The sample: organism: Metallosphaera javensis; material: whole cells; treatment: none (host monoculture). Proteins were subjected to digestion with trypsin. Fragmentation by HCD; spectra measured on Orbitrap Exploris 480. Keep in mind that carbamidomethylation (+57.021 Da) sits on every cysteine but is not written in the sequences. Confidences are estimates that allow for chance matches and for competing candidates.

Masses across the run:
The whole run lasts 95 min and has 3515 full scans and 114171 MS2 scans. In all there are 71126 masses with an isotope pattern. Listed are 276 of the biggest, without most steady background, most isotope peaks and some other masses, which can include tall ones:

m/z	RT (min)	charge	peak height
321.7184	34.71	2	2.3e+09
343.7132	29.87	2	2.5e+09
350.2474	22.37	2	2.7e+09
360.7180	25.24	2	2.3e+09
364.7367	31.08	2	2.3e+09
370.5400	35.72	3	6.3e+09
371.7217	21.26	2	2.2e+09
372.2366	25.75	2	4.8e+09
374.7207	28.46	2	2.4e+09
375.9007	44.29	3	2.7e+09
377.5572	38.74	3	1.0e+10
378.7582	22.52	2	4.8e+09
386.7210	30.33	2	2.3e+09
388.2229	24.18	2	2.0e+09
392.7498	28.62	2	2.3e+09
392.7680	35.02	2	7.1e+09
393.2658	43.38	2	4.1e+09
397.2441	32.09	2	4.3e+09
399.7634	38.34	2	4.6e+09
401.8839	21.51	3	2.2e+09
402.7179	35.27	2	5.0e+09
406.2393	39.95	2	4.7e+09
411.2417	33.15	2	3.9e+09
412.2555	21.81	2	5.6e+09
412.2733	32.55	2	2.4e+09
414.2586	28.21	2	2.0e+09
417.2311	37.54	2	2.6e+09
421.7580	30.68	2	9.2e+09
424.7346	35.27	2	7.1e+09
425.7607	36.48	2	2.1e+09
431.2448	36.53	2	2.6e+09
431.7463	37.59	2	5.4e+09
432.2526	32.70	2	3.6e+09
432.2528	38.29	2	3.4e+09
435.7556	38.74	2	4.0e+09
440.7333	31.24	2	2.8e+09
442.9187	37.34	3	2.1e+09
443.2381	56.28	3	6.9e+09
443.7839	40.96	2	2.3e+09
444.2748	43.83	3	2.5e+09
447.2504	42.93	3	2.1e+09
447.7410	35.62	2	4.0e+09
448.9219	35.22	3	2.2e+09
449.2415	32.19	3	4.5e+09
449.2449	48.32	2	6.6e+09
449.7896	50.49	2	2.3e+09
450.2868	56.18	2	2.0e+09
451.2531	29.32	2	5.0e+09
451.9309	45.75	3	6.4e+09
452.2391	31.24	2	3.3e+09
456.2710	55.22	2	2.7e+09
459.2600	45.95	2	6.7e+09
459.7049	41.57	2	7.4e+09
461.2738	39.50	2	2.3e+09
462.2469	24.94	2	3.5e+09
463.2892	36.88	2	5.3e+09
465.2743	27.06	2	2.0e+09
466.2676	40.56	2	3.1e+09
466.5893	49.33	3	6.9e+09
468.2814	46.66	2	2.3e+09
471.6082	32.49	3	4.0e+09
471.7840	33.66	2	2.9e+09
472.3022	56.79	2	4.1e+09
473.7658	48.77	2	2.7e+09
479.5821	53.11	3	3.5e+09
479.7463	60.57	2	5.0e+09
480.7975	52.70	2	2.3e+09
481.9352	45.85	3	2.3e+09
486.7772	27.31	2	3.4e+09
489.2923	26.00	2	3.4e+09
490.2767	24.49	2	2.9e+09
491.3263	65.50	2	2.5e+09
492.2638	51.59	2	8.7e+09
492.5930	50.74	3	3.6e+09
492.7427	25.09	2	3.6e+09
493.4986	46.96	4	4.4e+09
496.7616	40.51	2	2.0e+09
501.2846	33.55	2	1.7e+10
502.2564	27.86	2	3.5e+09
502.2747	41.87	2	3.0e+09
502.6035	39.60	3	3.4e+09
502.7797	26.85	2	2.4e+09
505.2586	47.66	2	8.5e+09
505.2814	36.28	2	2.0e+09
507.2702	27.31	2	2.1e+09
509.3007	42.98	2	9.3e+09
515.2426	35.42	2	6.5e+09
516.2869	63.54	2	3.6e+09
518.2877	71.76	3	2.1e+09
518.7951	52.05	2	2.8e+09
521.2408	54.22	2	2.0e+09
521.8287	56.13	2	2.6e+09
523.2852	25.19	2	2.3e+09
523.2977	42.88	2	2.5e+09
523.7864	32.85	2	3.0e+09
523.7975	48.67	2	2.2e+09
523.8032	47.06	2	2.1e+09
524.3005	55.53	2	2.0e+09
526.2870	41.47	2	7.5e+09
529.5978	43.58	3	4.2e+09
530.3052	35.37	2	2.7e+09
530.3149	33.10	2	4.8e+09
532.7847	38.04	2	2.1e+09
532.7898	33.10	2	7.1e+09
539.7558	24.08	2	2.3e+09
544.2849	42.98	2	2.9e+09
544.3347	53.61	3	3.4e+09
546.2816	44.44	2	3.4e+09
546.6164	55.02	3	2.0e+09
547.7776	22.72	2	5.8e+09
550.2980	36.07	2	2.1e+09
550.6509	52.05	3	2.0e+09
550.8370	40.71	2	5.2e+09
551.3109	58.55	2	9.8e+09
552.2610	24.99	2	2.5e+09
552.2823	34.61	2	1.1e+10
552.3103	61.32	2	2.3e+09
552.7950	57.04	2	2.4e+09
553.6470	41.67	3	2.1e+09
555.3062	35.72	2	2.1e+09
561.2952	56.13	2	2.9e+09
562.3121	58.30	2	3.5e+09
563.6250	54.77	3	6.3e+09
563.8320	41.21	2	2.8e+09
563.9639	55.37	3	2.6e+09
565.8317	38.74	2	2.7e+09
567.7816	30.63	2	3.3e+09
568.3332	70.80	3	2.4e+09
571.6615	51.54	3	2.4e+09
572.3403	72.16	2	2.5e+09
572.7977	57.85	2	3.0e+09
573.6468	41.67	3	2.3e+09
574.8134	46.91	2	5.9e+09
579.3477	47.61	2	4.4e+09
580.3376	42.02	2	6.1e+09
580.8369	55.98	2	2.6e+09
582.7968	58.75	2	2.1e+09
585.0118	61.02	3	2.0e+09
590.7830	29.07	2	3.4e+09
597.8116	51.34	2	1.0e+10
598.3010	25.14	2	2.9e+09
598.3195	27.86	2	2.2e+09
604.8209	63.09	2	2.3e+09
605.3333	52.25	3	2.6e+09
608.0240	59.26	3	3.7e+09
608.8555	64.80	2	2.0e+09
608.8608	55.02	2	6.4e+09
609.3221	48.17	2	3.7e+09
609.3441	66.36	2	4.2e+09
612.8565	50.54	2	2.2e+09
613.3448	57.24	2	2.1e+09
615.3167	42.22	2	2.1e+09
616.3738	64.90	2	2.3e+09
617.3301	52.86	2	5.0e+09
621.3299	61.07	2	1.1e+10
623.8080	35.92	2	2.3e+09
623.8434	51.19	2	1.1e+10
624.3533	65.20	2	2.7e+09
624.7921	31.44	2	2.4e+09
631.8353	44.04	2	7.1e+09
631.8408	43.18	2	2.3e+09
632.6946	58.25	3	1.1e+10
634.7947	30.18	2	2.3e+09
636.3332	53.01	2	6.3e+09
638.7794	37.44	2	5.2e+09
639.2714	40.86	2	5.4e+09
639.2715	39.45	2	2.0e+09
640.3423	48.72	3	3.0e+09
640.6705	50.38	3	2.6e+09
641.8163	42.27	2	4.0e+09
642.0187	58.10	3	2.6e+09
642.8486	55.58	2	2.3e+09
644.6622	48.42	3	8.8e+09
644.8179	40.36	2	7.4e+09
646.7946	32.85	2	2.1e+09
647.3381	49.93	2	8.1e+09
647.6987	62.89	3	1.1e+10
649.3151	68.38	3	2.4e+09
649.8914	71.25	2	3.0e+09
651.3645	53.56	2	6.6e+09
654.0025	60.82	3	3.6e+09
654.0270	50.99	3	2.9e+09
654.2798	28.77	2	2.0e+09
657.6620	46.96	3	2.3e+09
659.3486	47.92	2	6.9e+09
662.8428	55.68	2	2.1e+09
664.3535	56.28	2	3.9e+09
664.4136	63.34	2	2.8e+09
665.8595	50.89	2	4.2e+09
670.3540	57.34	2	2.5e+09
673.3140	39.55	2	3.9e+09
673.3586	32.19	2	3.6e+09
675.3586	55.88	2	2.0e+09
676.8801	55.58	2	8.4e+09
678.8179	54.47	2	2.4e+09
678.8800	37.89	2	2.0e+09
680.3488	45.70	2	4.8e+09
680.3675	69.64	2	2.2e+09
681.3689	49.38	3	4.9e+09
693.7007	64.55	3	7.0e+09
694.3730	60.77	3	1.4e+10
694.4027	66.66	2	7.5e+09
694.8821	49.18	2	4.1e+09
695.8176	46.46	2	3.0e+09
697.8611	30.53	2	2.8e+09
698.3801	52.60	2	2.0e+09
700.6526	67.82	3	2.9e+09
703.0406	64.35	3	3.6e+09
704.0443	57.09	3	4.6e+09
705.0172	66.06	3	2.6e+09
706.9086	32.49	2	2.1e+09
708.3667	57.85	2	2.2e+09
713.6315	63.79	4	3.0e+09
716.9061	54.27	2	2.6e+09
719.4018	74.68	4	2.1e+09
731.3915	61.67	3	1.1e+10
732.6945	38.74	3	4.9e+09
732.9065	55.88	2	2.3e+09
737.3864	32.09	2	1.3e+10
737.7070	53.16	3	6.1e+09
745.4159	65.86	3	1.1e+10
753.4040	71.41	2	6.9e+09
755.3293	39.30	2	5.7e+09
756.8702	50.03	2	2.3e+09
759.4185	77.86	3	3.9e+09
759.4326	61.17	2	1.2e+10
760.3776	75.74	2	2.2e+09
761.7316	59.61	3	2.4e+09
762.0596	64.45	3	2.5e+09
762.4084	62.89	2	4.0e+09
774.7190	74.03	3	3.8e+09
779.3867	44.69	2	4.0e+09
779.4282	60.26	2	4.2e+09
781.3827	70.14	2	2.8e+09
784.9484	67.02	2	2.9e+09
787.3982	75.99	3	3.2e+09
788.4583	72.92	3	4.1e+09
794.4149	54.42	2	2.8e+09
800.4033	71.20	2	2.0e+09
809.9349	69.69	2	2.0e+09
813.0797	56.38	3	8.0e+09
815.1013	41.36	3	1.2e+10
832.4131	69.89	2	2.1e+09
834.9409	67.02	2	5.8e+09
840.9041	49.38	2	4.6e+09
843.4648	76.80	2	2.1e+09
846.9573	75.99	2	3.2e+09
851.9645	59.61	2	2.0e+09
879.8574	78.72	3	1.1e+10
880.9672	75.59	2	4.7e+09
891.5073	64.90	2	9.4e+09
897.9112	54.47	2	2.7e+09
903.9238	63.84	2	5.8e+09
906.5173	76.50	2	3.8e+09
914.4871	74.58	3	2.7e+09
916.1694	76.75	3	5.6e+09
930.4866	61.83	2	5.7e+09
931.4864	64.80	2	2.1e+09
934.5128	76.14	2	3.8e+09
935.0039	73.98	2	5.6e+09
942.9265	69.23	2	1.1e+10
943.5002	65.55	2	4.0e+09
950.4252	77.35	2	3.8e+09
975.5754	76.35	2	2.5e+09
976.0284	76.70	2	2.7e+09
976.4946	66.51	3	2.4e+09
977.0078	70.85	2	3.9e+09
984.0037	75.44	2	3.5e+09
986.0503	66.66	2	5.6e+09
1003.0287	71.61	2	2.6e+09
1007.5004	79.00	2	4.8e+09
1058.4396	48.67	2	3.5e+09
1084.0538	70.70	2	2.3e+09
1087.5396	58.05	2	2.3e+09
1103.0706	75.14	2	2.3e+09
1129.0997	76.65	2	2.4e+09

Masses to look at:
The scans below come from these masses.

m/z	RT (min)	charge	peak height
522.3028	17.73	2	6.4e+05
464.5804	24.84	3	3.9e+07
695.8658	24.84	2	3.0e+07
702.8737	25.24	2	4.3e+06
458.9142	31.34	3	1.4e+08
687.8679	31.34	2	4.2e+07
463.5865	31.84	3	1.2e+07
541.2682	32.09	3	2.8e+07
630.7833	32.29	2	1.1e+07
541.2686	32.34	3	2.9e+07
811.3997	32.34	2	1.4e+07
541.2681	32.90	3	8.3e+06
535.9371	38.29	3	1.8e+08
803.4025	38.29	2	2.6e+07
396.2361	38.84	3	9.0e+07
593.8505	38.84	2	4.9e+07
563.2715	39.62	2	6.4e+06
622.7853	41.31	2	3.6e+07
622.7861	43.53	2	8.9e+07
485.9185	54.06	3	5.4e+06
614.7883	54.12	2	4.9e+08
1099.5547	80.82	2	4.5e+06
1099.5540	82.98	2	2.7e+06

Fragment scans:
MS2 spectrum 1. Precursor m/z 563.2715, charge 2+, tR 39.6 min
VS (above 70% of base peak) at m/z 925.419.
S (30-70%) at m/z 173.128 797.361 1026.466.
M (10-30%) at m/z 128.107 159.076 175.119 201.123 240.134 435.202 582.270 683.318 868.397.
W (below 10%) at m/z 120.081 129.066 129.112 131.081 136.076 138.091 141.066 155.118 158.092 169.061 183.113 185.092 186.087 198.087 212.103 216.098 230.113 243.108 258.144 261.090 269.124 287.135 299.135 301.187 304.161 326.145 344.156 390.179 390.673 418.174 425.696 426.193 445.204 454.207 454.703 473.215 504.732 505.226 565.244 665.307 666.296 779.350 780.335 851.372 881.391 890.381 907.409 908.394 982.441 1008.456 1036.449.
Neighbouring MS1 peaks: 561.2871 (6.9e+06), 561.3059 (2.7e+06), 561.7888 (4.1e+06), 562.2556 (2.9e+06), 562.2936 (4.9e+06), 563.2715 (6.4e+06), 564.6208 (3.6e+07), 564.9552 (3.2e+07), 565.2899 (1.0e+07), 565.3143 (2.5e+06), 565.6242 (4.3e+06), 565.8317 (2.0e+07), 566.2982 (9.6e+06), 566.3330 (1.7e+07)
Assigned peaks:
| m/z | ion |
|---|---|
| 175.119 | y1 +R |
| 304.161 | y2 +E |
| 435.202 | y3 +M |
| 582.270 | y4 +F |
| 683.318 | y5 +T |
| 797.361 | y6 +N |
| 868.397 | y7 +A |
| 925.419 | y8 +G |
| 1026.466 | y9 +T |
| 201.123 | b2 +VT |
| 258.144 | b3 +G |
| 158.092 | y1-NH3 |
| 287.135 | y2-NH3 |
| 418.174 | y3-NH3 |
| 565.244 | y4-NH3 |
| 665.307 | y5-H2O |
| 666.296 | y5-NH3 |
| 779.350 | y6-H2O |
| 780.335 | y6-NH3 |
| 390.179 | y6-H2O²⁺ |
| 390.673 | y6-NH3²⁺ |
| 851.372 | y7-NH3 |
| 425.696 | y7-H2O²⁺ |
| 907.409 | y8-H2O |
| 908.394 | y8-NH3 |
| 454.207 | y8-H2O²⁺ |
| 454.703 | y8-NH3²⁺ |
| 1008.456 | y9-H2O |
| 504.732 | y9-H2O²⁺ |
| 505.226 | y9-NH3²⁺ |
| 183.113 | b2-H2O |
| 240.134 | b3-H2O |
| 426.193 | b5-NH3 |
| 173.128 | a2 |
| 129.066 | internal GA |
| 131.081 | internal TG-CO |
| 141.066 | internal TG-H2O |
| 159.076 | internal TG |
| 186.087 | internal AN |
| 198.087 | internal NT-H2O |
| 212.103 | internal TGA-H2O |
| 216.098 | internal NT |
| 230.113 | internal TGA |
| 243.108 | internal GAN |
| 261.090 | internal ME |
| 344.156 | internal TGAN |
| 120.081 | immonium F |
| 129.112 | immonium R |
Candidates:
* VTGANTFMER - 0.99

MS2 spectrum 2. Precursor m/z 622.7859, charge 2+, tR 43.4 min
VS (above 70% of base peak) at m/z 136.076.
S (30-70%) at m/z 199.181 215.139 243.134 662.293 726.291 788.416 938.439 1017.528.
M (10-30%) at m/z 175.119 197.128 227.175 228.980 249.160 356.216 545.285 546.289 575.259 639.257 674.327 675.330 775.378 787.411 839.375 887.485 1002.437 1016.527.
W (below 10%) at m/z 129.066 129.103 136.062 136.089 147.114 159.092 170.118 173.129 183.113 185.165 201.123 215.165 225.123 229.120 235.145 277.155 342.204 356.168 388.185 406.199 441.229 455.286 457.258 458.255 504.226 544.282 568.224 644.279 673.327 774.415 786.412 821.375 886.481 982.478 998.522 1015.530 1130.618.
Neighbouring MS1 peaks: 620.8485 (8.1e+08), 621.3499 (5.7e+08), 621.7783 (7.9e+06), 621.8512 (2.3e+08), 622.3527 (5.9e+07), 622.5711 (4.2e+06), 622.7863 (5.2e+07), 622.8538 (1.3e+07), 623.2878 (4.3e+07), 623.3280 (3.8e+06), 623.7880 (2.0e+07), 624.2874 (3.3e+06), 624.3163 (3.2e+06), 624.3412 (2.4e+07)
Assigned peaks:
| m/z | ion |
|---|---|
| 175.119 | y1 +R |
| 568.224 | y4 +MM[+15.9949]D |
| 639.257 | y5 +A |
| 726.291 | y6 +S |
| 839.375 | y7 +L |
| 1002.437 | y8 +Y |
| 243.134 | b2 +EI |
| 406.199 | b3 +Y |
| 504.226 | y4-CH4SO |
| 575.259 | y5-CH4SO |
| 662.293 | y6-CH4SO |
| 775.378 | y7-CH4SO |
| 938.439 | y8-CH4SO |
| 225.123 | b2-H2O |
| 388.185 | b3-H2O |
| 215.139 | a2 |
| 136.076 | immonium Y |
Candidates:
* EIYLSAMM[+15.9949]DR - 0.55
* EIYLSAM[+15.9949]MDR - 0.45
The fragments leave the site open.

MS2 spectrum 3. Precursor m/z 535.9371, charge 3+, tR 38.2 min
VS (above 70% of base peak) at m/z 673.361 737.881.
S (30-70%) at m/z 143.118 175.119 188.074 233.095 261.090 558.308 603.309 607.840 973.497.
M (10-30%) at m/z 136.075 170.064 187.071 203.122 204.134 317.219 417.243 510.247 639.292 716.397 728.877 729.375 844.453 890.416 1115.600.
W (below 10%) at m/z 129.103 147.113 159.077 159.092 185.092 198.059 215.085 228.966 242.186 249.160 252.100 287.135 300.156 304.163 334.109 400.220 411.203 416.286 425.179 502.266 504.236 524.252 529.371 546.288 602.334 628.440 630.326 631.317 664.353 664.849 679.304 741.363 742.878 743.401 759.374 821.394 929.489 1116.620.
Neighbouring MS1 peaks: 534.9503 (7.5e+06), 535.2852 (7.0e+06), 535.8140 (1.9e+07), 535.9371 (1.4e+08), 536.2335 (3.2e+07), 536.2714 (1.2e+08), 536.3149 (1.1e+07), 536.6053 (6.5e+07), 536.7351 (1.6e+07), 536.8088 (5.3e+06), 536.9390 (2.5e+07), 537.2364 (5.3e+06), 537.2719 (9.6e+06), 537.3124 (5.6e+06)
Assigned peaks:
| m/z | ion |
|---|---|
| 175.119 | y1 +R |
| 304.163 | y2 +E |
| 417.243 | y3 +L |
| 546.288 | y4 +E |
| 603.309 | y5 +G |
| 716.397 | y6 +I |
| 844.453 | y7 +Q |
| 973.497 | y8 +E |
| 1115.600 | y9 +K[+14.0157] |
| 558.308 | y9²⁺ |
| 607.840 | y10²⁺ +V |
| 673.361 | y11²⁺ +M |
| 737.881 | y12²⁺ +E |
| 261.090 | b2 +ME |
| 890.416 | b7 |
| 287.135 | y2-NH3 |
| 400.220 | y3-NH3 |
| 664.353 | y11-H2O²⁺ |
| 664.849 | y11-NH3²⁺ |
| 728.877 | y12-H2O²⁺ |
| 729.375 | y12-NH3²⁺ |
| 233.095 | a2 |
| 159.077 | internal GE-CO |
| 187.071 | internal GE |
| 242.186 | internal VK[+14.0157] |
| 300.156 | internal IGE |
| 502.266 | internal EMVK[+14.0157] |
Candidates:
* MEMVK[+14.0157]EQIGELER - 0.90

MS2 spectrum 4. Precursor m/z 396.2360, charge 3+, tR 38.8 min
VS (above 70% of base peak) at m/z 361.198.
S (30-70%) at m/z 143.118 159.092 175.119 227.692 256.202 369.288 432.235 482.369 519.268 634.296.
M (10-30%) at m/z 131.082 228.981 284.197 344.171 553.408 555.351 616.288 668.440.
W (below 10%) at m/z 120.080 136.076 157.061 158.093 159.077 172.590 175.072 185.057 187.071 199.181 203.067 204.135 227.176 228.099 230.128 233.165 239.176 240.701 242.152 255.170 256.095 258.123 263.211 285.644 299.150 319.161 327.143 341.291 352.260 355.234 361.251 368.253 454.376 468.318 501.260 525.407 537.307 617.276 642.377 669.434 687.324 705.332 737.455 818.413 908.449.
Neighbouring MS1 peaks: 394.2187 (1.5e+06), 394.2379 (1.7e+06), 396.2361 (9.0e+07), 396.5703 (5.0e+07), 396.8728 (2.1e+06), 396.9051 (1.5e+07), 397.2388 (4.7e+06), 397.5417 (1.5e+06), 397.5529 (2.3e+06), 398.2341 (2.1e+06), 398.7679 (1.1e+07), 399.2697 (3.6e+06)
Assigned peaks:
| m/z | ion |
|---|---|
| 175.119 | y1 +R |
| 361.198 | y2 +W |
| 432.235 | y3 +A |
| 519.268 | y4 +S |
| 634.296 | y5 +D |
| 705.332 | y6 +A |
| 818.413 | y7 +L |
| 537.307 | y9²⁺ +K[+14.0157]I |
| 256.202 | b2 +LK[+14.0157] |
| 369.288 | b3 +I |
| 482.369 | b4 +L |
| 553.408 | b5 +A |
| 668.440 | b6 +D |
| 158.093 | y1-NH3 |
| 344.171 | y2-NH3 |
| 172.590 | y2-NH3²⁺ |
| 501.260 | y4-H2O |
| 616.288 | y5-H2O |
| 687.324 | y6-H2O |
| 239.176 | b2-NH3 |
| 352.260 | b3-NH3 |
| 737.455 | b7-H2O |
| 341.291 | a3 |
| 454.376 | a4 |
| 131.082 | internal SA-CO |
| 159.077 | internal SA |
| 175.072 | internal DS-CO |
| 185.057 | internal DS-H2O |
| 187.071 | internal AD |
| 199.181 | internal IL-CO |
| 203.067 | internal DS |
| 227.176 | internal IL |
| 230.128 | internal AW-CO |
| 258.123 | internal AW |
| 159.092 | immonium W |
Candidates:
* LK[+14.0157]ILADSAWR - 0.90

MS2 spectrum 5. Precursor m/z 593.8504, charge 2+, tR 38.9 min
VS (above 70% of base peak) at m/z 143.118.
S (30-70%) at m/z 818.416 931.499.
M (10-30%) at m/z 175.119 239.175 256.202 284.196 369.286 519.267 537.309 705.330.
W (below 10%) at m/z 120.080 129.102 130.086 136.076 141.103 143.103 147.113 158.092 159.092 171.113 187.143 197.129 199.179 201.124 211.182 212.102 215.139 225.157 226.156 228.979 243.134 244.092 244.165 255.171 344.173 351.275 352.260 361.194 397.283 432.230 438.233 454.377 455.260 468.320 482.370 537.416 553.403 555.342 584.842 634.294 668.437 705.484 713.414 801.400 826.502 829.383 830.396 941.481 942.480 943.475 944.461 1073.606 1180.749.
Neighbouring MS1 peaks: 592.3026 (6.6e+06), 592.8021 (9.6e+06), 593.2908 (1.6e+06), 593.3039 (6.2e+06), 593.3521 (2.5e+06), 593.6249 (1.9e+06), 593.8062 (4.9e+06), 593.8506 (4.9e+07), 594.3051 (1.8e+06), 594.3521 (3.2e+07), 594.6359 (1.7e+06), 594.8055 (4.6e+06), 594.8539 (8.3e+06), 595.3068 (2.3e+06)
The same neutral mass as scan 4, at another charge and at about the same time. The peaks in common include that scan's b5, b6, y1, y4, y5, y6, y7 and y9²⁺.
Assigned peaks:
| m/z | ion |
|---|---|
| 175.119 | y1 +R |
| 519.267 | y4 +SAW |
| 634.294 | y5 +D |
| 705.330 | y6 +A |
| 818.416 | y7 +L |
| 931.499 | y8 +I |
| 1073.606 | y9 +K[+14.0157] |
| 537.309 | y9²⁺ |
| 256.202 | b2 +LK[+14.0157] |
| 369.286 | b3 +I |
| 482.370 | b4 +L |
| 553.403 | b5 +A |
| 668.437 | b6 +D |
| 826.502 | b8 +SA |
| 158.092 | y1-NH3 |
| 344.173 | y2-NH3 |
| 239.175 | b2-NH3 |
| 351.275 | b3-H2O |
| 352.260 | b3-NH3 |
| 454.377 | a4 |
| 584.842 | precursor-H2O²⁺ |
| 159.092 | immonium W |
Candidates:
* LK[+14.0157]ILADSAWR - 0.90

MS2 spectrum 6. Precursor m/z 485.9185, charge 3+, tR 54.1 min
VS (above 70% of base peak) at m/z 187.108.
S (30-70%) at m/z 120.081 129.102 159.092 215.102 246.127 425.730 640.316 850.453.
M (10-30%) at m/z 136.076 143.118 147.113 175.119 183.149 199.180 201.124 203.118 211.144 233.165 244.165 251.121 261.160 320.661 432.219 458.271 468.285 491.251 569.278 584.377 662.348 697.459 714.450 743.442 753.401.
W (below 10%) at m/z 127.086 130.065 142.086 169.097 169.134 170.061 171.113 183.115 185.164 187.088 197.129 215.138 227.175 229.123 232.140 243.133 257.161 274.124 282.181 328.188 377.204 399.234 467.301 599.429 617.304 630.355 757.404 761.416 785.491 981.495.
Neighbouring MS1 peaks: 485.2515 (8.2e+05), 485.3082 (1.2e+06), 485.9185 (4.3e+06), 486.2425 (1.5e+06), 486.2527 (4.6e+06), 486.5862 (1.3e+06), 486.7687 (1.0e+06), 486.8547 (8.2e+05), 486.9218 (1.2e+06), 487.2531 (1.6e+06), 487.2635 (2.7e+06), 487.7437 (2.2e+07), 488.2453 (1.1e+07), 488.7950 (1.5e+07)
Assigned peaks:
| m/z | ion |
|---|---|
| 175.119 | y1 +R |
| 232.140 | y2 +G |
| 432.219 | y4 +AE |
| 569.278 | y5 +H |
| 640.316 | y6 +A |
| 320.661 | y6²⁺ |
| 753.401 | y7 +I |
| 377.204 | y7²⁺ |
| 850.453 | y8 +P |
| 425.730 | y8²⁺ |
| 981.495 | y9 +M |
| 491.251 | y9²⁺ |
| 215.102 | b2 +DV |
| 328.188 | b3 +L |
| 662.348 | y12-NH3²⁺ |
| 187.108 | a2 |
| 183.149 | internal PI-CO |
| 211.144 | internal PI |
| 233.165 | internal LF-CO |
| 261.160 | internal LF |
| 282.181 | internal PIA |
| 120.081 | immonium F |
Candidates:
* DVLFMPIAHAEGR - 0.99

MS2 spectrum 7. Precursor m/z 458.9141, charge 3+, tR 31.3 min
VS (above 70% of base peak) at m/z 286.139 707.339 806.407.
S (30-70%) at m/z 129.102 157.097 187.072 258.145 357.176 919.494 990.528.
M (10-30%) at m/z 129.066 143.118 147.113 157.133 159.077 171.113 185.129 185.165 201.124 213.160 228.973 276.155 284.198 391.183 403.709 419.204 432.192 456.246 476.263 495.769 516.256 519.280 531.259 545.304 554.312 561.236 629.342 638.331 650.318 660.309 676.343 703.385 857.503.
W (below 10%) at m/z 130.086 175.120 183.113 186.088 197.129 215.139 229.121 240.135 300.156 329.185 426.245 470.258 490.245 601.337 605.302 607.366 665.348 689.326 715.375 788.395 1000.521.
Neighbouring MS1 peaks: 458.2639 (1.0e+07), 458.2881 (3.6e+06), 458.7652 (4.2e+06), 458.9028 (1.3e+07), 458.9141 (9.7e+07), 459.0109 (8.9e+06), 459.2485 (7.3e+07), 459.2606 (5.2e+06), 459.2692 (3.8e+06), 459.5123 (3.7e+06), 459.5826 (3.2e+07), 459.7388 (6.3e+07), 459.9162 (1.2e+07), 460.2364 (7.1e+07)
Assigned peaks:
| m/z | ion |
|---|---|
| 147.113 | y1 +K |
| 276.155 | y2 +E |
| 391.183 | y3 +D |
| 519.280 | y4 +K |
| 650.318 | y5 +M |
| 707.339 | y6 +G |
| 806.407 | y7 +V |
| 403.709 | y7²⁺ |
| 919.494 | y8 +I |
| 990.528 | y9 +A |
| 495.769 | y9²⁺ |
| 545.304 | y10²⁺ +V |
| 638.331 | y12²⁺ +GE |
| 157.097 | b2 +VG |
| 286.139 | b3 +E |
| 456.246 | b5 +VA |
| 130.086 | y1-NH3 |
| 689.326 | y6-H2O |
| 788.395 | y7-H2O |
| 129.102 | a2 |
| 258.145 | a3 |
| 143.118 | internal VA-CO |
| 157.133 | internal AI-CO |
| 159.077 | internal GE-CO |
| 171.113 | internal VA |
| 185.129 | internal AI |
| 185.165 | internal IV-CO |
| 187.072 | internal GE |
| 201.124 | internal EV-CO |
| 213.160 | internal IV |
| 229.121 | internal EV |
| 284.198 | internal VAI |
| 300.156 | internal EVA |
| 357.176 | internal GEVA |
| 432.192 | internal GMKD |
Candidates:
* VGEVAIVGMKDEK - 0.99
Likely also present: RFDPLQGAPM[+15.9949]AR (3+, m/z 458.90): y1 175.120, b3 419.204, y4 490.245, b4 516.256, b5 629.342

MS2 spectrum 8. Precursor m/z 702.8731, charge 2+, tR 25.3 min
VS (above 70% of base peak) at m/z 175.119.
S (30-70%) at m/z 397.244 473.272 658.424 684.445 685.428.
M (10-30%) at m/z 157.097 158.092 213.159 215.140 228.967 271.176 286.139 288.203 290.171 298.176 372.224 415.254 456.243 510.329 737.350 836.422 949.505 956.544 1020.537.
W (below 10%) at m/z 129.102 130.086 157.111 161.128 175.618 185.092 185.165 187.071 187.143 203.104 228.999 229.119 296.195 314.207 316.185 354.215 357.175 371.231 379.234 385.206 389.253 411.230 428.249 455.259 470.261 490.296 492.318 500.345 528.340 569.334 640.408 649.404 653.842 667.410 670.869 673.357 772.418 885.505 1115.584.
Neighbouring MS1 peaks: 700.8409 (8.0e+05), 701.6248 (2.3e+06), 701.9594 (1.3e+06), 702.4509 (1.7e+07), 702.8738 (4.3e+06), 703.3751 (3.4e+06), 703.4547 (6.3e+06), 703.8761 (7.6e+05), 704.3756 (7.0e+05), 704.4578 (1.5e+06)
Compared with scan 7, the neutral mass is about 30.01 Da heavier. Recurring here: that scan's b2, b3 and b5. Moved by the same mass: scan 7's y6 to 737.350, y7 to 836.422, y8 to 949.505, y9 to 1020.537.
Assigned peaks:
| m/z | ion |
|---|---|
| 290.171 | y2 +E[+14.0157]K |
| 737.350 | y6 |
| 836.422 | y7 +V |
| 949.505 | y8 +I |
| 1020.537 | y9 +A |
| 157.097 | b2 +VG |
| 286.139 | b3 +E |
| 385.206 | b4 +V |
| 456.243 | b5 +A |
| 569.334 | b6 +I |
| 1115.584 | b11 |
| 130.086 | y1-NH3 |
| 772.418 | y7-CH4SO |
| 885.505 | y8-CH4SO |
| 956.544 | y9-CH4SO |
| 129.102 | a2 |
| 428.249 | a5 |
| 670.869 | precursor-CH4SO²⁺ |
Candidates:
* VGEVAIVGM[+15.9949]KDE[+14.0157]K - 0.80
* VGEVAIVGM[+15.9949]KDEK[+14.0157] - 0.10
The fragments leave the site open.

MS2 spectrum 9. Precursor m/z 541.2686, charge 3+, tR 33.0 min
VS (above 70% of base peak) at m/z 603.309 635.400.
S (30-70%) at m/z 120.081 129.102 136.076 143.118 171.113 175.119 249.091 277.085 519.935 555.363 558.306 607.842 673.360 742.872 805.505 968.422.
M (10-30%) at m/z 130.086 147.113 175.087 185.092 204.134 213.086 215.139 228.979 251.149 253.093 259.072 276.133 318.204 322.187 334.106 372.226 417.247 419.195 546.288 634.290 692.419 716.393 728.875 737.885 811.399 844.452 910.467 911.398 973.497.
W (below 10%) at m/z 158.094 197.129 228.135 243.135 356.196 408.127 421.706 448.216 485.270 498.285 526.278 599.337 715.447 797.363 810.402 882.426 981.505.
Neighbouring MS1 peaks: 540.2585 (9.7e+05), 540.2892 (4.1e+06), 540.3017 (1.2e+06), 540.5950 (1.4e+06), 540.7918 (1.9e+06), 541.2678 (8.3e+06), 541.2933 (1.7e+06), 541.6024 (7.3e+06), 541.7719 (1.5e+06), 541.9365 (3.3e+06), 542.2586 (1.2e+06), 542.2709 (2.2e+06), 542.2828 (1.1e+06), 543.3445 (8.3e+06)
Relative to scan 3, the neutral mass is about 15.99 Da heavier. The peaks in common include scan 3's y5, y6, y7, y8, y9²⁺, y10²⁺, y11²⁺ and y12²⁺. Shifted by that mass: scan 3's b2 to 277.085.
Assigned peaks:
| m/z | ion |
|---|---|
| 175.119 | y1 +R |
| 417.247 | y3 +LE |
| 546.288 | y4 +E |
| 603.309 | y5 +G |
| 716.393 | y6 +I |
| 844.452 | y7 +Q |
| 973.497 | y8 +E |
| 558.306 | y9²⁺ +K[+14.0157] |
| 607.842 | y10²⁺ +V |
| 673.360 | y11²⁺ +M |
| 737.885 | y12²⁺ +E |
| 277.085 | b2 +M[+15.9949]E |
| 408.127 | b3 +M |
| 158.094 | y1-NH3 |
| 728.875 | y12-H2O²⁺ |
| 213.086 | b2-CH4SO |
| 259.072 | b2-H2O |
| 249.091 | a2 |
| 519.935 | precursor-CH4SO³⁺ |
| 811.399 | precursor²⁺ |
Candidates:
* M[+15.9949]EMVK[+14.0157]EQIGELER - 0.90

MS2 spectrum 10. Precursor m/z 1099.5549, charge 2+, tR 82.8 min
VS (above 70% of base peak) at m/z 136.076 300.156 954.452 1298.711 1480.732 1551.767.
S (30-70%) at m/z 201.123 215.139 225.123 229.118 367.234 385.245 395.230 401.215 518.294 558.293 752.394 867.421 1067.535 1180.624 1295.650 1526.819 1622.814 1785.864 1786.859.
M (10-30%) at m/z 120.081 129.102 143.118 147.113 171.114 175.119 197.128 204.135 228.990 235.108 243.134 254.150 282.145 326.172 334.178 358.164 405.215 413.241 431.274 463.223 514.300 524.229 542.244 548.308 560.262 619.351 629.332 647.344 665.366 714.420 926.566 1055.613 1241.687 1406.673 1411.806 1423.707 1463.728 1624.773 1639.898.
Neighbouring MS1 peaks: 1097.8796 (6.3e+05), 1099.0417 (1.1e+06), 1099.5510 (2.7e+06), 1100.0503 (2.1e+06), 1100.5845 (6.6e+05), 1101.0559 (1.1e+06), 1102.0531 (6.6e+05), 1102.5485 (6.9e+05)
Assigned peaks:
| m/z | ion |
|---|---|
| 147.113 | y1 +K |
| 518.294 | y5 |
| 665.366 | y6 +F |
| 752.394 | y7 +S |
| 867.421 | y8 +D |
| 954.452 | y9 +S |
| 1067.535 | y10 +L |
| 1180.624 | y11 +L |
| 1295.650 | y12 +D |
| 1423.707 | y13 +Q |
| 1480.732 | y14 +G |
| 1551.767 | y15 +A |
| 1622.814 | y16 +A |
| 1785.864 | y17 +Y |
| 243.134 | b2 +EL |
| 300.156 | b3 +G |
| 413.241 | b4 +L |
| 647.344 | b6 +YA |
| 129.102 | y1-H2O |
| 1406.673 | y13-NH3 |
| 225.123 | b2-H2O |
| 282.145 | b3-H2O |
| 395.230 | b4-H2O |
| 558.293 | b5-H2O |
| 629.332 | b6-H2O |
| 215.139 | a2 |
| 385.245 | a4 |
| 143.118 | internal LG-CO |
| 171.114 | internal LG |
| 201.123 | internal LS |
| 235.108 | internal YA |
| 334.178 | internal GLY |
| 405.215 | internal GLYA |
| 120.081 | immonium F |
| 136.076 | immonium Y |
| 1786.859 | y17 iso1 |
Candidates:
* ELGLYAAGQDLLSDSFSGNLK - 0.99
Likely also present: DIETTLDIGWEVLSILPER (2+, m/z 1100.08): y1 175.119, b2 229.118, b3 358.164, y3 401.215, y4 514.300, y6 714.420, y8 926.566, y9 1055.613, y10 1241.687, y11 1298.711, y13 1526.819, y14 1639.898

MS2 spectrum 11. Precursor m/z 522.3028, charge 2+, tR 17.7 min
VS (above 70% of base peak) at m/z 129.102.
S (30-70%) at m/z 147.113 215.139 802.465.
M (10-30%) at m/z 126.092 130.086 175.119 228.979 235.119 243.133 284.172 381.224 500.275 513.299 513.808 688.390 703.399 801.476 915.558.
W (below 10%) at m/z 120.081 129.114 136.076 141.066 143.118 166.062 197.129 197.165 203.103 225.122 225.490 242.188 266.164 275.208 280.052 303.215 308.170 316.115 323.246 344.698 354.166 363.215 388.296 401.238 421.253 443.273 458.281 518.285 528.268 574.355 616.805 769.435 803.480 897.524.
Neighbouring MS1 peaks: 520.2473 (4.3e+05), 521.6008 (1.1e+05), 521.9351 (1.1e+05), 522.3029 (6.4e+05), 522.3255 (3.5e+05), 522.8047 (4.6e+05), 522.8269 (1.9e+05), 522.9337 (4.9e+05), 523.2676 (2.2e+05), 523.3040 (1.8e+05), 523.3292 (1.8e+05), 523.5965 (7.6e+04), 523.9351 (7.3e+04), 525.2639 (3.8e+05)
Assigned peaks: nothing assigned
Candidates: unidentified

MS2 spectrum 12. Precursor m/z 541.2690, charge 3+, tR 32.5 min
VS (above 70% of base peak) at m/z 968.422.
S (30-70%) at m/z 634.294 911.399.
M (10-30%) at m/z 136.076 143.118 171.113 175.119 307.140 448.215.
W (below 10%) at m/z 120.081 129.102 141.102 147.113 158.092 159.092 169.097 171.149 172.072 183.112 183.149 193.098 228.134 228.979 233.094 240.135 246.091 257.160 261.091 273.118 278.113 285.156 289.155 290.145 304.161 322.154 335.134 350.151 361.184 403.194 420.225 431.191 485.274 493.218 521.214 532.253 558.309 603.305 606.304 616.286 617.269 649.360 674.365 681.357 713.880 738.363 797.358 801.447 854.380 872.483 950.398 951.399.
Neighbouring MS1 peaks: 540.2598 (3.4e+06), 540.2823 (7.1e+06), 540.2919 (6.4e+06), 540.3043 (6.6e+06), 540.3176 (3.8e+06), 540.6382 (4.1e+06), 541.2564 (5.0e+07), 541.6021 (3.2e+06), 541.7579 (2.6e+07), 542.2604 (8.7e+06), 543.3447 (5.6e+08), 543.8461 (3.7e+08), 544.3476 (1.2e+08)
Assigned peaks:
| m/z | ion |
|---|---|
| 175.119 | y1 +R |
| 304.161 | y2 +E |
| 603.305 | y5 +GEL |
| 558.309 | y9²⁺ |
| 681.357 | y11²⁺ +M[+15.9949]V |
| 261.091 | b2 +ME |
| 158.092 | y1-NH3 |
| 649.360 | y11-CH4SO²⁺ |
| 233.094 | a2 |
Candidates:
* MEM[+15.9949]VK[+14.0157]EQIGELER - 0.25
* MEM[+15.9949]VKE[+14.0157]QIGELER - 0.10
The fragments leave the site open.

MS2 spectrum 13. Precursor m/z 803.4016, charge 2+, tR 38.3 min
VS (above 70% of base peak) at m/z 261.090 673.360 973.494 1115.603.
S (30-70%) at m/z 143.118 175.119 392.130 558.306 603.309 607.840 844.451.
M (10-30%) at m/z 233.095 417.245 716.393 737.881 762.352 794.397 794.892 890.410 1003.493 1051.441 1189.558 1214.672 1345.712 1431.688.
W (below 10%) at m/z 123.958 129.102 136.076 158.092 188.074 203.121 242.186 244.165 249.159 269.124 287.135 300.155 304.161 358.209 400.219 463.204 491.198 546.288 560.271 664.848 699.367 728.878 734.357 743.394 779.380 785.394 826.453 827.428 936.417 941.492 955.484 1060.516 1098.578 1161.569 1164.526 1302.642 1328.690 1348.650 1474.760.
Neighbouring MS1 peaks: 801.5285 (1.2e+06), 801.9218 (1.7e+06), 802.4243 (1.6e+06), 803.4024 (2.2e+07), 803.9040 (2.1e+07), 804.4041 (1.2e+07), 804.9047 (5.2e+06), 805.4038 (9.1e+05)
Same neutral mass as scan 3, at another charge and at about the same time. Recurring here: scan 3's y6, y7, y8, y9, y9²⁺, y10²⁺, y11²⁺ and y12²⁺.
Assigned peaks:
| m/z | ion |
|---|---|
| 175.119 | y1 +R |
| 304.161 | y2 +E |
| 417.245 | y3 +L |
| 546.288 | y4 +E |
| 603.309 | y5 +G |
| 716.393 | y6 +I |
| 844.451 | y7 +Q |
| 973.494 | y8 +E |
| 1115.603 | y9 +K[+14.0157] |
| 558.306 | y9²⁺ |
| 1214.672 | y10 +V |
| 607.840 | y10²⁺ |
| 1345.712 | y11 +M |
| 673.360 | y11²⁺ |
| 1474.760 | y12 +E |
| 737.881 | y12²⁺ |
| 261.090 | b2 +ME |
| 392.130 | b3 +M |
| 491.198 | b4 +V |
| 762.352 | b6 +K[+14.0157]E |
| 890.410 | b7 +Q |
| 1003.493 | b8 +I |
| 1060.516 | b9 +G |
| 1189.558 | b10 +E |
| 1302.642 | b11 +L |
| 1431.688 | b12 +E |
| 158.092 | y1-NH3 |
| 287.135 | y2-NH3 |
| 400.219 | y3-NH3 |
| 699.367 | y6-NH3 |
| 827.428 | y7-NH3 |
| 955.484 | y8-H2O |
| 1098.578 | y9-NH3 |
| 1328.690 | y11-NH3 |
| 664.848 | y11-NH3²⁺ |
| 728.878 | y12-H2O²⁺ |
| 233.095 | a2 |
| 463.204 | a4 |
| 734.357 | a6 |
| 1161.569 | a10 |
| 794.397 | precursor-H2O²⁺ |
| 794.892 | precursor-NH3²⁺ |
| 242.186 | internal VK[+14.0157] |
| 300.155 | internal IGE |
Candidates:
* MEMVK[+14.0157]EQIGELER - 0.90

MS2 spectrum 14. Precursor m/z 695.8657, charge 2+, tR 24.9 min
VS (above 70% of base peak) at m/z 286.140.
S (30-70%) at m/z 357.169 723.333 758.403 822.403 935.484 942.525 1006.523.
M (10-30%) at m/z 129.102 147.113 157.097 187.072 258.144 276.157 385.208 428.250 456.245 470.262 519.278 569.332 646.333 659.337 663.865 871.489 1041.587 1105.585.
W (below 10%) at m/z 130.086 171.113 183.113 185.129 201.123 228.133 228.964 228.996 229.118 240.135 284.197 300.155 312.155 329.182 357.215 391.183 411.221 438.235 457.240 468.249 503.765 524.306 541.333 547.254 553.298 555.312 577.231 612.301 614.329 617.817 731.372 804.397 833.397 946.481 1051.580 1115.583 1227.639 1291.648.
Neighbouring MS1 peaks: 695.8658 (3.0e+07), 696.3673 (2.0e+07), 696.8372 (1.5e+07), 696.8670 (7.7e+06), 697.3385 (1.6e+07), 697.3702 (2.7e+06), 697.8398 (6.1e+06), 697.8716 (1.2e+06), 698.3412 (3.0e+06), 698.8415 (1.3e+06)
Compared with scan 7, the neutral mass is about 16.00 Da heavier. Recurring here: scan 7's b2, b3, b5, y1, y2, y3 and y4. Moved by the same mass, divided by the ion's charge: that scan's y6 to 723.333, y7 to 822.403, y8 to 935.484, y9 to 1006.523, y9²⁺ to 503.765.
Assigned peaks:
| m/z | ion |
|---|---|
| 147.113 | y1 +K |
| 276.157 | y2 +E |
| 391.183 | y3 +D |
| 519.278 | y4 +K |
| 723.333 | y6 +GM[+15.9949] |
| 822.403 | y7 +V |
| 935.484 | y8 +I |
| 468.249 | y8²⁺ |
| 1006.523 | y9 +A |
| 503.765 | y9²⁺ |
| 1105.585 | y10 +V |
| 553.298 | y10²⁺ |
| 617.817 | y11²⁺ +E |
| 1291.648 | y12 +G |
| 646.333 | y12²⁺ |
| 157.097 | b2 +VG |
| 286.140 | b3 +E |
| 385.208 | b4 +V |
| 456.245 | b5 +A |
| 569.332 | b6 +I |
| 1115.583 | b11 |
| 130.086 | y1-NH3 |
| 659.337 | y6-CH4SO |
| 758.403 | y7-CH4SO |
| 804.397 | y7-H2O |
| 871.489 | y8-CH4SO |
| 942.525 | y9-CH4SO |
| 1041.587 | y10-CH4SO |
| 614.329 | y12-CH4SO²⁺ |
| 438.235 | b5-H2O |
| 1051.580 | b11-CH4SO |
| 129.102 | a2 |
| 258.144 | a3 |
| 357.215 | a4 |
| 428.250 | a5 |
| 541.333 | a6 |
| 663.865 | precursor-CH4SO²⁺ |
| 171.113 | internal VA |
| 185.129 | internal AI |
| 187.072 | internal GE |
| 201.123 | internal EV-CO |
| 229.118 | internal EV |
| 284.197 | internal VAI |
| 300.155 | internal EVA |
Candidates:
* VGEVAIVGM[+15.9949]KDEK - 0.99

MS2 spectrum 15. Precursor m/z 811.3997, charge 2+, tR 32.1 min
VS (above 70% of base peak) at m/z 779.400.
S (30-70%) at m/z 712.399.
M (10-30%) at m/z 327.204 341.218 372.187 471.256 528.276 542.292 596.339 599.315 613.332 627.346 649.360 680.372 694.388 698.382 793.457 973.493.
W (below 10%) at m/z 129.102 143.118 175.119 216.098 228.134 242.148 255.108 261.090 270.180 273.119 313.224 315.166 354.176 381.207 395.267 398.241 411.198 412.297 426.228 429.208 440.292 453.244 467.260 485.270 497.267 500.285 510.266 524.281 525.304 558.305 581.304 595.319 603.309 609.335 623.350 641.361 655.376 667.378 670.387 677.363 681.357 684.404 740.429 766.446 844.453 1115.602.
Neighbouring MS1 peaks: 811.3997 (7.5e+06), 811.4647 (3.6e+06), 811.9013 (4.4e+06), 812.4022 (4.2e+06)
Assigned peaks:
| m/z | ion |
|---|---|
| 175.119 | y1 +R |
| 603.309 | y5 |
| 844.453 | y7 +QI |
| 973.493 | y8 +E |
| 1115.602 | y9 +K[+14.0157] |
| 558.305 | y9²⁺ |
| 681.357 | y11²⁺ +M[+15.9949]V |
| 261.090 | b2 +ME |
| 528.276 | y4-H2O |
| 698.382 | y6-H2O |
| 649.360 | y11-CH4SO²⁺ |
| 779.400 | precursor-CH4SO²⁺ |
Candidates:
* MEM[+15.9949]VK[+14.0157]EQIGELER - 0.40

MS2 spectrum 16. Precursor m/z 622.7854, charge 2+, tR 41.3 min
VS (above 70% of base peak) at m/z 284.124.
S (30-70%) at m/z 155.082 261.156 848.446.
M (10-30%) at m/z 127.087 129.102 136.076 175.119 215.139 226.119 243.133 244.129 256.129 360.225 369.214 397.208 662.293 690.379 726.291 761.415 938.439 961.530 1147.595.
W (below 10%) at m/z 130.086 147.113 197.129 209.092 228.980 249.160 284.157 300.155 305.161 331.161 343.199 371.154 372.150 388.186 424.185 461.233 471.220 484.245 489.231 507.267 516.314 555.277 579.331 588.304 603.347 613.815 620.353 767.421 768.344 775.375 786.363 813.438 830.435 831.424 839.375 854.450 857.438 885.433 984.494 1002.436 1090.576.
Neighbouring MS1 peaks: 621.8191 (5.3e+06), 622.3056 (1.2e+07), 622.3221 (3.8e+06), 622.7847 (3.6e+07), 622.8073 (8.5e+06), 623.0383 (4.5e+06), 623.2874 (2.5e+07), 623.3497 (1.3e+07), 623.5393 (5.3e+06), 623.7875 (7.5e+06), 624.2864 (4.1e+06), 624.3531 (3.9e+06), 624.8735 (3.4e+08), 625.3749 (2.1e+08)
Assigned peaks:
| m/z | ion |
|---|---|
| 175.119 | y1 +R |
| 726.291 | y6 |
| 839.375 | y7 +L |
| 1002.436 | y8 +Y |
| 243.133 | b2 +EI |
| 662.293 | y6-CH4SO |
| 775.375 | y7-CH4SO |
| 938.439 | y8-CH4SO |
| 388.186 | b3-H2O |
| 588.304 | b5-H2O |
| 215.139 | a2 |
| 136.076 | immonium Y |
Candidates:
* EIYLSAMM[+15.9949]DR - 0.50
* EIYLSAM[+15.9949]MDR - 0.40
The fragments leave the site open.

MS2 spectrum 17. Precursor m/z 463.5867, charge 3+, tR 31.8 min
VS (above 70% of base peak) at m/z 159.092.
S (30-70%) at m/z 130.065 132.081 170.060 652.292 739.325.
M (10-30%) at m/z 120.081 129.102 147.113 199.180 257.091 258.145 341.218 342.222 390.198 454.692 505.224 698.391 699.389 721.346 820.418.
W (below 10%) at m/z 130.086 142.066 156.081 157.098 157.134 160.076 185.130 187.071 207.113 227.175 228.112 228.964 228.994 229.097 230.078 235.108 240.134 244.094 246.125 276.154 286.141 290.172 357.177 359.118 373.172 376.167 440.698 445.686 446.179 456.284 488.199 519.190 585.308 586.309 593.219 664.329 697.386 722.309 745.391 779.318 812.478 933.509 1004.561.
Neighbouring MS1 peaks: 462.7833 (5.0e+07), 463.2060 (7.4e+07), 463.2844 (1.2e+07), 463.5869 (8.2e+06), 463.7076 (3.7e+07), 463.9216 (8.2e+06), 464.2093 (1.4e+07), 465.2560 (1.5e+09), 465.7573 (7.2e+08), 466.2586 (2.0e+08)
Assigned peaks:
| m/z | ion |
|---|---|
| 147.113 | y1 +K |
| 276.154 | y2 +E |
| 664.329 | y5 +MK[+14.0157]D |
| 721.346 | y6 +G |
| 820.418 | y7 +V |
| 933.509 | y8 +I |
| 1004.561 | y9 +A |
| 157.098 | b2 +VG |
| 286.141 | b3 +E |
| 130.086 | y1-NH3 |
| 373.172 | y3-H2O |
| 129.102 | a2 |
| 258.145 | a3 |
Candidates:
* VGEVAIVGMK[+14.0157]DEK - 0.35

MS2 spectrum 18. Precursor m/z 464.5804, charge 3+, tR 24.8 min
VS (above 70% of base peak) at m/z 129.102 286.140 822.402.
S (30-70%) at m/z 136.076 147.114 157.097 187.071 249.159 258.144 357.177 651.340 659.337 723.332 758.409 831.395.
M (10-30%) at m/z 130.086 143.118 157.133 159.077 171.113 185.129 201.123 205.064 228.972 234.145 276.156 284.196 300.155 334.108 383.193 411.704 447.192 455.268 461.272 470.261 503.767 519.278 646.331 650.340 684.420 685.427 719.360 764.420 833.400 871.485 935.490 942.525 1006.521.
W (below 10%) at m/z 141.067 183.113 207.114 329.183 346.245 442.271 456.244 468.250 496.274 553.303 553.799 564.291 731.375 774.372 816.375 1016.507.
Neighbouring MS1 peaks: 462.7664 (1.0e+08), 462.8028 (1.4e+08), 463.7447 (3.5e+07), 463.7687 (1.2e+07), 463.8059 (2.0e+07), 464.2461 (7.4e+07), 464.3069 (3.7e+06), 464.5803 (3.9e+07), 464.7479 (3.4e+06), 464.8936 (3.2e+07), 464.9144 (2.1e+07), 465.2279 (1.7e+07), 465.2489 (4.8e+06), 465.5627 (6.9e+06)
Assigned peaks:
| m/z | ion |
|---|---|
| 147.114 | y1 +K |
| 276.156 | y2 +E |
| 519.278 | y4 +KD |
| 723.332 | y6 +GM[+15.9949] |
| 822.402 | y7 +V |
| 411.704 | y7²⁺ |
| 935.490 | y8 +I |
| 468.250 | y8²⁺ |
| 1006.521 | y9 +A |
| 503.767 | y9²⁺ |
| 553.303 | y10²⁺ +V |
| 646.331 | y12²⁺ +GE |
| 157.097 | b2 +VG |
| 286.140 | b3 +E |
| 456.244 | b5 +VA |
| 130.086 | y1-NH3 |
| 659.337 | y6-CH4SO |
| 758.409 | y7-CH4SO |
| 871.485 | y8-CH4SO |
| 942.525 | y9-CH4SO |
| 129.102 | a2 |
| 258.144 | a3 |
| 143.118 | internal VA-CO |
| 157.133 | internal AI-CO |
| 159.077 | internal GE-CO |
| 171.113 | internal VA |
| 185.129 | internal AI |
| 187.071 | internal GE |
| 205.064 | internal GM[+15.9949] |
| 284.196 | internal VAI |
| 300.155 | internal EVA |
| 357.177 | internal GEVA |
Candidates:
* VGEVAIVGM[+15.9949]KDEK selected as M+1 - 0.99

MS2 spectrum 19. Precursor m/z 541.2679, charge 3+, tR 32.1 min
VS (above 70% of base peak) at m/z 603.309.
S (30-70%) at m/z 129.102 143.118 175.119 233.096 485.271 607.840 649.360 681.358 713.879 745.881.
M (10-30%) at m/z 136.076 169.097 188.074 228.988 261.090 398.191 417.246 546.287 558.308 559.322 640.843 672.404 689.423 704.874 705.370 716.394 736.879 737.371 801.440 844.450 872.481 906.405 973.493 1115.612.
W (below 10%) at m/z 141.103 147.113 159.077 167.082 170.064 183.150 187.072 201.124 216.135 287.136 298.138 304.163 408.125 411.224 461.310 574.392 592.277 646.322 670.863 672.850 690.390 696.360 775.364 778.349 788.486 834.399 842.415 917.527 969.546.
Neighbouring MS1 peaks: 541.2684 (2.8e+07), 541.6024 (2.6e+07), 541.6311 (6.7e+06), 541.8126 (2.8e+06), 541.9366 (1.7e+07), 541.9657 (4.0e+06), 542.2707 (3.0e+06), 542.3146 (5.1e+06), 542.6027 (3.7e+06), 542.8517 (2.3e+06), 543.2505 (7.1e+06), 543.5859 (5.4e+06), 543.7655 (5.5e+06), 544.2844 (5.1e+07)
The same precursor as scan 9. A modification may sit on another residue here, which would move the fragments between the two sites. Shared peaks include that scan's y3, y4, y5, y6, y7, y8, y9²⁺ and y10²⁺.
Assigned peaks:
| m/z | ion |
|---|---|
| 175.119 | y1 +R |
| 304.163 | y2 +E |
| 417.246 | y3 +L |
| 546.287 | y4 +E |
| 603.309 | y5 +G |
| 716.394 | y6 +I |
| 844.450 | y7 +Q |
| 973.493 | y8 +E |
| 1115.612 | y9 +K[+14.0157] |
| 558.308 | y9²⁺ |
| 607.840 | y10²⁺ +V |
| 681.358 | y11²⁺ +M[+15.9949] |
| 745.881 | y12²⁺ +E |
| 261.090 | b2 +ME |
| 408.125 | b3 +M[+15.9949] |
| 778.349 | b6 +VK[+14.0157]E |
| 906.405 | b7 +Q |
| 287.136 | y2-NH3 |
| 649.360 | y11-CH4SO²⁺ |
| 672.850 | y11-NH3²⁺ |
| 713.879 | y12-CH4SO²⁺ |
| 736.879 | y12-H2O²⁺ |
| 737.371 | y12-NH3²⁺ |
| 233.096 | a2 |
| 159.077 | internal GE-CO |
| 187.072 | internal GE |
Candidates:
* MEM[+15.9949]VK[+14.0157]EQIGELER - 0.90

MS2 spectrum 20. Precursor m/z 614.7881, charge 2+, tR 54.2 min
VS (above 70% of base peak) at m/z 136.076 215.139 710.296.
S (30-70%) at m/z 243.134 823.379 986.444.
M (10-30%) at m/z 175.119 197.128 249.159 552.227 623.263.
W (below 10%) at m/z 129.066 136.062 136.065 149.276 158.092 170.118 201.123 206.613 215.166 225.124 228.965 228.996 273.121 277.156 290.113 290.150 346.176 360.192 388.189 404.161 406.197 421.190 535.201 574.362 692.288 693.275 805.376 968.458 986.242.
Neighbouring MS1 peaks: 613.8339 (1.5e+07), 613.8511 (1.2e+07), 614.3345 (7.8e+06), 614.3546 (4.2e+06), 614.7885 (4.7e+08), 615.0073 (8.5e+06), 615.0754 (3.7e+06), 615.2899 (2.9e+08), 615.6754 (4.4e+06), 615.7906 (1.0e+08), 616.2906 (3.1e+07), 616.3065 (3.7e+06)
Assigned peaks:
| m/z | ion |
|---|---|
| 175.119 | y1 +R |
| 421.190 | y3 +MD |
| 552.227 | y4 +M |
| 623.263 | y5 +A |
| 710.296 | y6 +S |
| 823.379 | y7 +L |
| 986.444 | y8 +Y |
| 243.134 | b2 +EI |
| 406.197 | b3 +Y |
| 158.092 | y1-NH3 |
| 273.121 | y2-NH3 |
| 404.161 | y3-NH3 |
| 535.201 | y4-NH3 |
| 692.288 | y6-H2O |
| 693.275 | y6-NH3 |
| 805.376 | y7-H2O |
| 225.124 | b2-H2O |
| 388.189 | b3-H2O |
| 215.139 | a2 |
| 201.123 | internal LS |
| 249.159 | internal IY-CO |
| 277.156 | internal IY |
| 136.076 | immonium Y |
Candidates:
* EIYLSAMMDR - 0.99

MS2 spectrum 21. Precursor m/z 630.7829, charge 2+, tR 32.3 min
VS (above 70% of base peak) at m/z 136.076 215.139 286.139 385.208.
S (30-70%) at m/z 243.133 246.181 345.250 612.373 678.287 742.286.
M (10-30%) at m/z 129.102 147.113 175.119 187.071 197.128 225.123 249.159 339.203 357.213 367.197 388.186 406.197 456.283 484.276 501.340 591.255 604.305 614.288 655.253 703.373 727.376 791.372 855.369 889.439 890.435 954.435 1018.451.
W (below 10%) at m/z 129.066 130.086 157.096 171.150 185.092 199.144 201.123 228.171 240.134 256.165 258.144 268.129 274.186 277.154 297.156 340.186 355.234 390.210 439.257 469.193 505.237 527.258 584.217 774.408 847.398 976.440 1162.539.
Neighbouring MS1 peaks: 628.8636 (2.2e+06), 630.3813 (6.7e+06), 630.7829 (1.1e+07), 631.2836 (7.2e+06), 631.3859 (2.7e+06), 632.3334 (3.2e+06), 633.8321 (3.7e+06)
Against scan 20, the neutral mass is about 31.99 Da heavier. Recurring here: that scan's b2, b3 and y1. Shifted by that mass: that scan's y4 to 584.217, y5 to 655.253, y6 to 742.286, y7 to 855.369.
Assigned peaks:
| m/z | ion |
|---|---|
| 175.119 | y1 +R |
| 584.217 | y4 +M[+15.9949]M[+15.9949]D |
| 655.253 | y5 +A |
| 742.286 | y6 +S |
| 855.369 | y7 +L |
| 243.133 | b2 +EI |
| 406.197 | b3 +Y |
| 591.255 | y5-CH4SO |
| 678.287 | y6-CH4SO |
| 791.372 | y7-CH4SO |
| 954.435 | y8-CH4SO |
| 225.123 | b2-H2O |
| 388.186 | b3-H2O |
| 215.139 | a2 |
| 136.076 | immonium Y |
Candidates:
* EIYLSAM[+15.9949]M[+15.9949]DR - 0.99

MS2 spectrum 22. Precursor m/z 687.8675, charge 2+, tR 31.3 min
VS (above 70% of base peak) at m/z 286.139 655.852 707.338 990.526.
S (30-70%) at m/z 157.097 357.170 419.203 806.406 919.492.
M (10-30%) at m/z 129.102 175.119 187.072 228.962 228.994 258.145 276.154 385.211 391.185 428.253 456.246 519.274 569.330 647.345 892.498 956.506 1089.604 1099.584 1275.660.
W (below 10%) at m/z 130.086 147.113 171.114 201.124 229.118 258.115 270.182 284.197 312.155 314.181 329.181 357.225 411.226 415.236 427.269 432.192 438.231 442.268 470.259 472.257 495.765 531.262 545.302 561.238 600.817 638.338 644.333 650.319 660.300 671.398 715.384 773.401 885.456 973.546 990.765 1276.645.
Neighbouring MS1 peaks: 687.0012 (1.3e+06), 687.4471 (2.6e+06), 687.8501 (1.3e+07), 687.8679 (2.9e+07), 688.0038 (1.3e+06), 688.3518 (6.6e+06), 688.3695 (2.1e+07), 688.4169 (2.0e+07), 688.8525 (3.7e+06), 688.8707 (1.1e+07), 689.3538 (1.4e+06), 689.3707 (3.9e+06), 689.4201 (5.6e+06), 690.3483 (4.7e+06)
Same neutral mass as scan 7, in a different charge state and at about the same time. Recurring here: scan 7's y5, y6, y7, y8, y9, y9²⁺, y10²⁺ and y12²⁺.
Assigned peaks:
| m/z | ion |
|---|---|
| 147.113 | y1 +K |
| 276.154 | y2 +E |
| 391.185 | y3 +D |
| 519.274 | y4 +K |
| 650.319 | y5 +M |
| 707.338 | y6 +G |
| 806.406 | y7 +V |
| 919.492 | y8 +I |
| 990.526 | y9 +A |
| 495.765 | y9²⁺ |
| 1089.604 | y10 +V |
| 545.302 | y10²⁺ |
| 1275.660 | y12 +GE |
| 638.338 | y12²⁺ |
| 157.097 | b2 +VG |
| 286.139 | b3 +E |
| 385.211 | b4 +V |
| 456.246 | b5 +A |
| 569.330 | b6 +I |
| 1099.584 | b11 |
| 130.086 | y1-NH3 |
| 600.817 | y11-H2O²⁺ |
| 438.231 | b5-H2O |
| 129.102 | a2 |
| 258.145 | a3 |
| 428.253 | a5 |
| 171.114 | internal VA |
| 187.072 | internal GE |
| 201.124 | internal EV-CO |
| 229.118 | internal EV |
| 270.182 | internal IVG |
| 284.197 | internal VAI |
| 432.192 | internal GMKD |
Candidates:
* VGEVAIVGMKDEK - 0.99

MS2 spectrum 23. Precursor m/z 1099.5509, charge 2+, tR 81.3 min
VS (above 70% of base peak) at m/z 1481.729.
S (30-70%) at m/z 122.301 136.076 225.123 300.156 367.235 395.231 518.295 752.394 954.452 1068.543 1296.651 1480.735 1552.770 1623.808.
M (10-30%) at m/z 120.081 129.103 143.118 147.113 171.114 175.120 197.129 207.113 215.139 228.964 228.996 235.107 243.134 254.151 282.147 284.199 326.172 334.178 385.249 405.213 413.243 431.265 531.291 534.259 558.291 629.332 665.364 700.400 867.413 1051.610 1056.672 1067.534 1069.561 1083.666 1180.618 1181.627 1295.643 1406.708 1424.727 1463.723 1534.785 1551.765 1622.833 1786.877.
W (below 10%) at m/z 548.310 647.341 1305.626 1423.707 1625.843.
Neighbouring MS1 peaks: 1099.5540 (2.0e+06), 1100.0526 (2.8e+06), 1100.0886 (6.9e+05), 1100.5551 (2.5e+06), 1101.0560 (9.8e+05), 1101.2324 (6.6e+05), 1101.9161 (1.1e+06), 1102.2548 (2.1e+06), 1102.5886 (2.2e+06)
Same precursor as scan 10. Recurring here: scan 10's y8, y9, y10, y11, y12, y13, y14 and y15.
Assigned peaks:
| m/z | ion |
|---|---|
| 147.113 | y1 +K |
| 431.265 | y4 +GNL |
| 518.295 | y5 +S |
| 665.364 | y6 +F |
| 752.394 | y7 +S |
| 867.413 | y8 +D |
| 954.452 | y9 +S |
| 1067.534 | y10 +L |
| 1180.618 | y11 +L |
| 1295.643 | y12 +D |
| 1423.707 | y13 +Q |
| 1480.735 | y14 +G |
| 1551.765 | y15 +A |
| 243.134 | b2 +EL |
| 300.156 | b3 +G |
| 413.243 | b4 +L |
| 647.341 | b6 +YA |
| 129.103 | y1-H2O |
| 1463.723 | y14-NH3 |
| 225.123 | b2-H2O |
| 282.147 | b3-H2O |
| 395.231 | b4-H2O |
| 558.291 | b5-H2O |
| 629.332 | b6-H2O |
| 215.139 | a2 |
| 143.118 | internal LG-CO |
| 171.114 | internal LG |
| 207.113 | internal YA-CO |
| 235.107 | internal YA |
| 284.199 | internal LGL |
| 334.178 | internal GLY |
| 405.213 | internal GLYA |
| 120.081 | immonium F |
| 136.076 | immonium Y |
| 1068.543 | y10 iso1 |
| 1181.627 | y11 iso1 |
Candidates:
* ELGLYAAGQDLLSDSFSGNLK - 0.99

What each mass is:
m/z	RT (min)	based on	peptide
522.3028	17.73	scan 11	not assigned
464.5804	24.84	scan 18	VGEVAIVGM[+15.9949]KDEK selected as M+1
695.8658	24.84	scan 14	VGEVAIVGM[+15.9949]KDEK
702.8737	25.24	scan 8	VGEVAIVGM[+15.9949]KDE[+14.0157]K (site uncertain)
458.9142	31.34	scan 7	VGEVAIVGMKDEK
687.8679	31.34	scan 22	VGEVAIVGMKDEK
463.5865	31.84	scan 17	VGEVAIVGMK[+14.0157]DEK (only a guess)
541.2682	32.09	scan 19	MEM[+15.9949]VK[+14.0157]EQIGELER
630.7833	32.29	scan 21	EIYLSAM[+15.9949]M[+15.9949]DR
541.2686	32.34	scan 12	MEM[+15.9949]VK[+14.0157]EQIGELER (only a guess)
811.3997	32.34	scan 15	MEM[+15.9949]VK[+14.0157]EQIGELER (only a guess)
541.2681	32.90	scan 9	M[+15.9949]EMVK[+14.0157]EQIGELER
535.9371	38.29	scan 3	MEMVK[+14.0157]EQIGELER
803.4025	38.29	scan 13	MEMVK[+14.0157]EQIGELER
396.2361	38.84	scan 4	LK[+14.0157]ILADSAWR
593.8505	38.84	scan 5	LK[+14.0157]ILADSAWR
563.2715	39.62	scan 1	VTGANTFMER
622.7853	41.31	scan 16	EIYLSAMM[+15.9949]DR (site uncertain)
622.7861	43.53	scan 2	EIYLSAMM[+15.9949]DR (site uncertain)
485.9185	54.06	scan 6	DVLFMPIAHAEGR
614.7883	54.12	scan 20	EIYLSAMMDR
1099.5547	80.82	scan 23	ELGLYAAGQDLLSDSFSGNLK
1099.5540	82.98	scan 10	ELGLYAAGQDLLSDSFSGNLK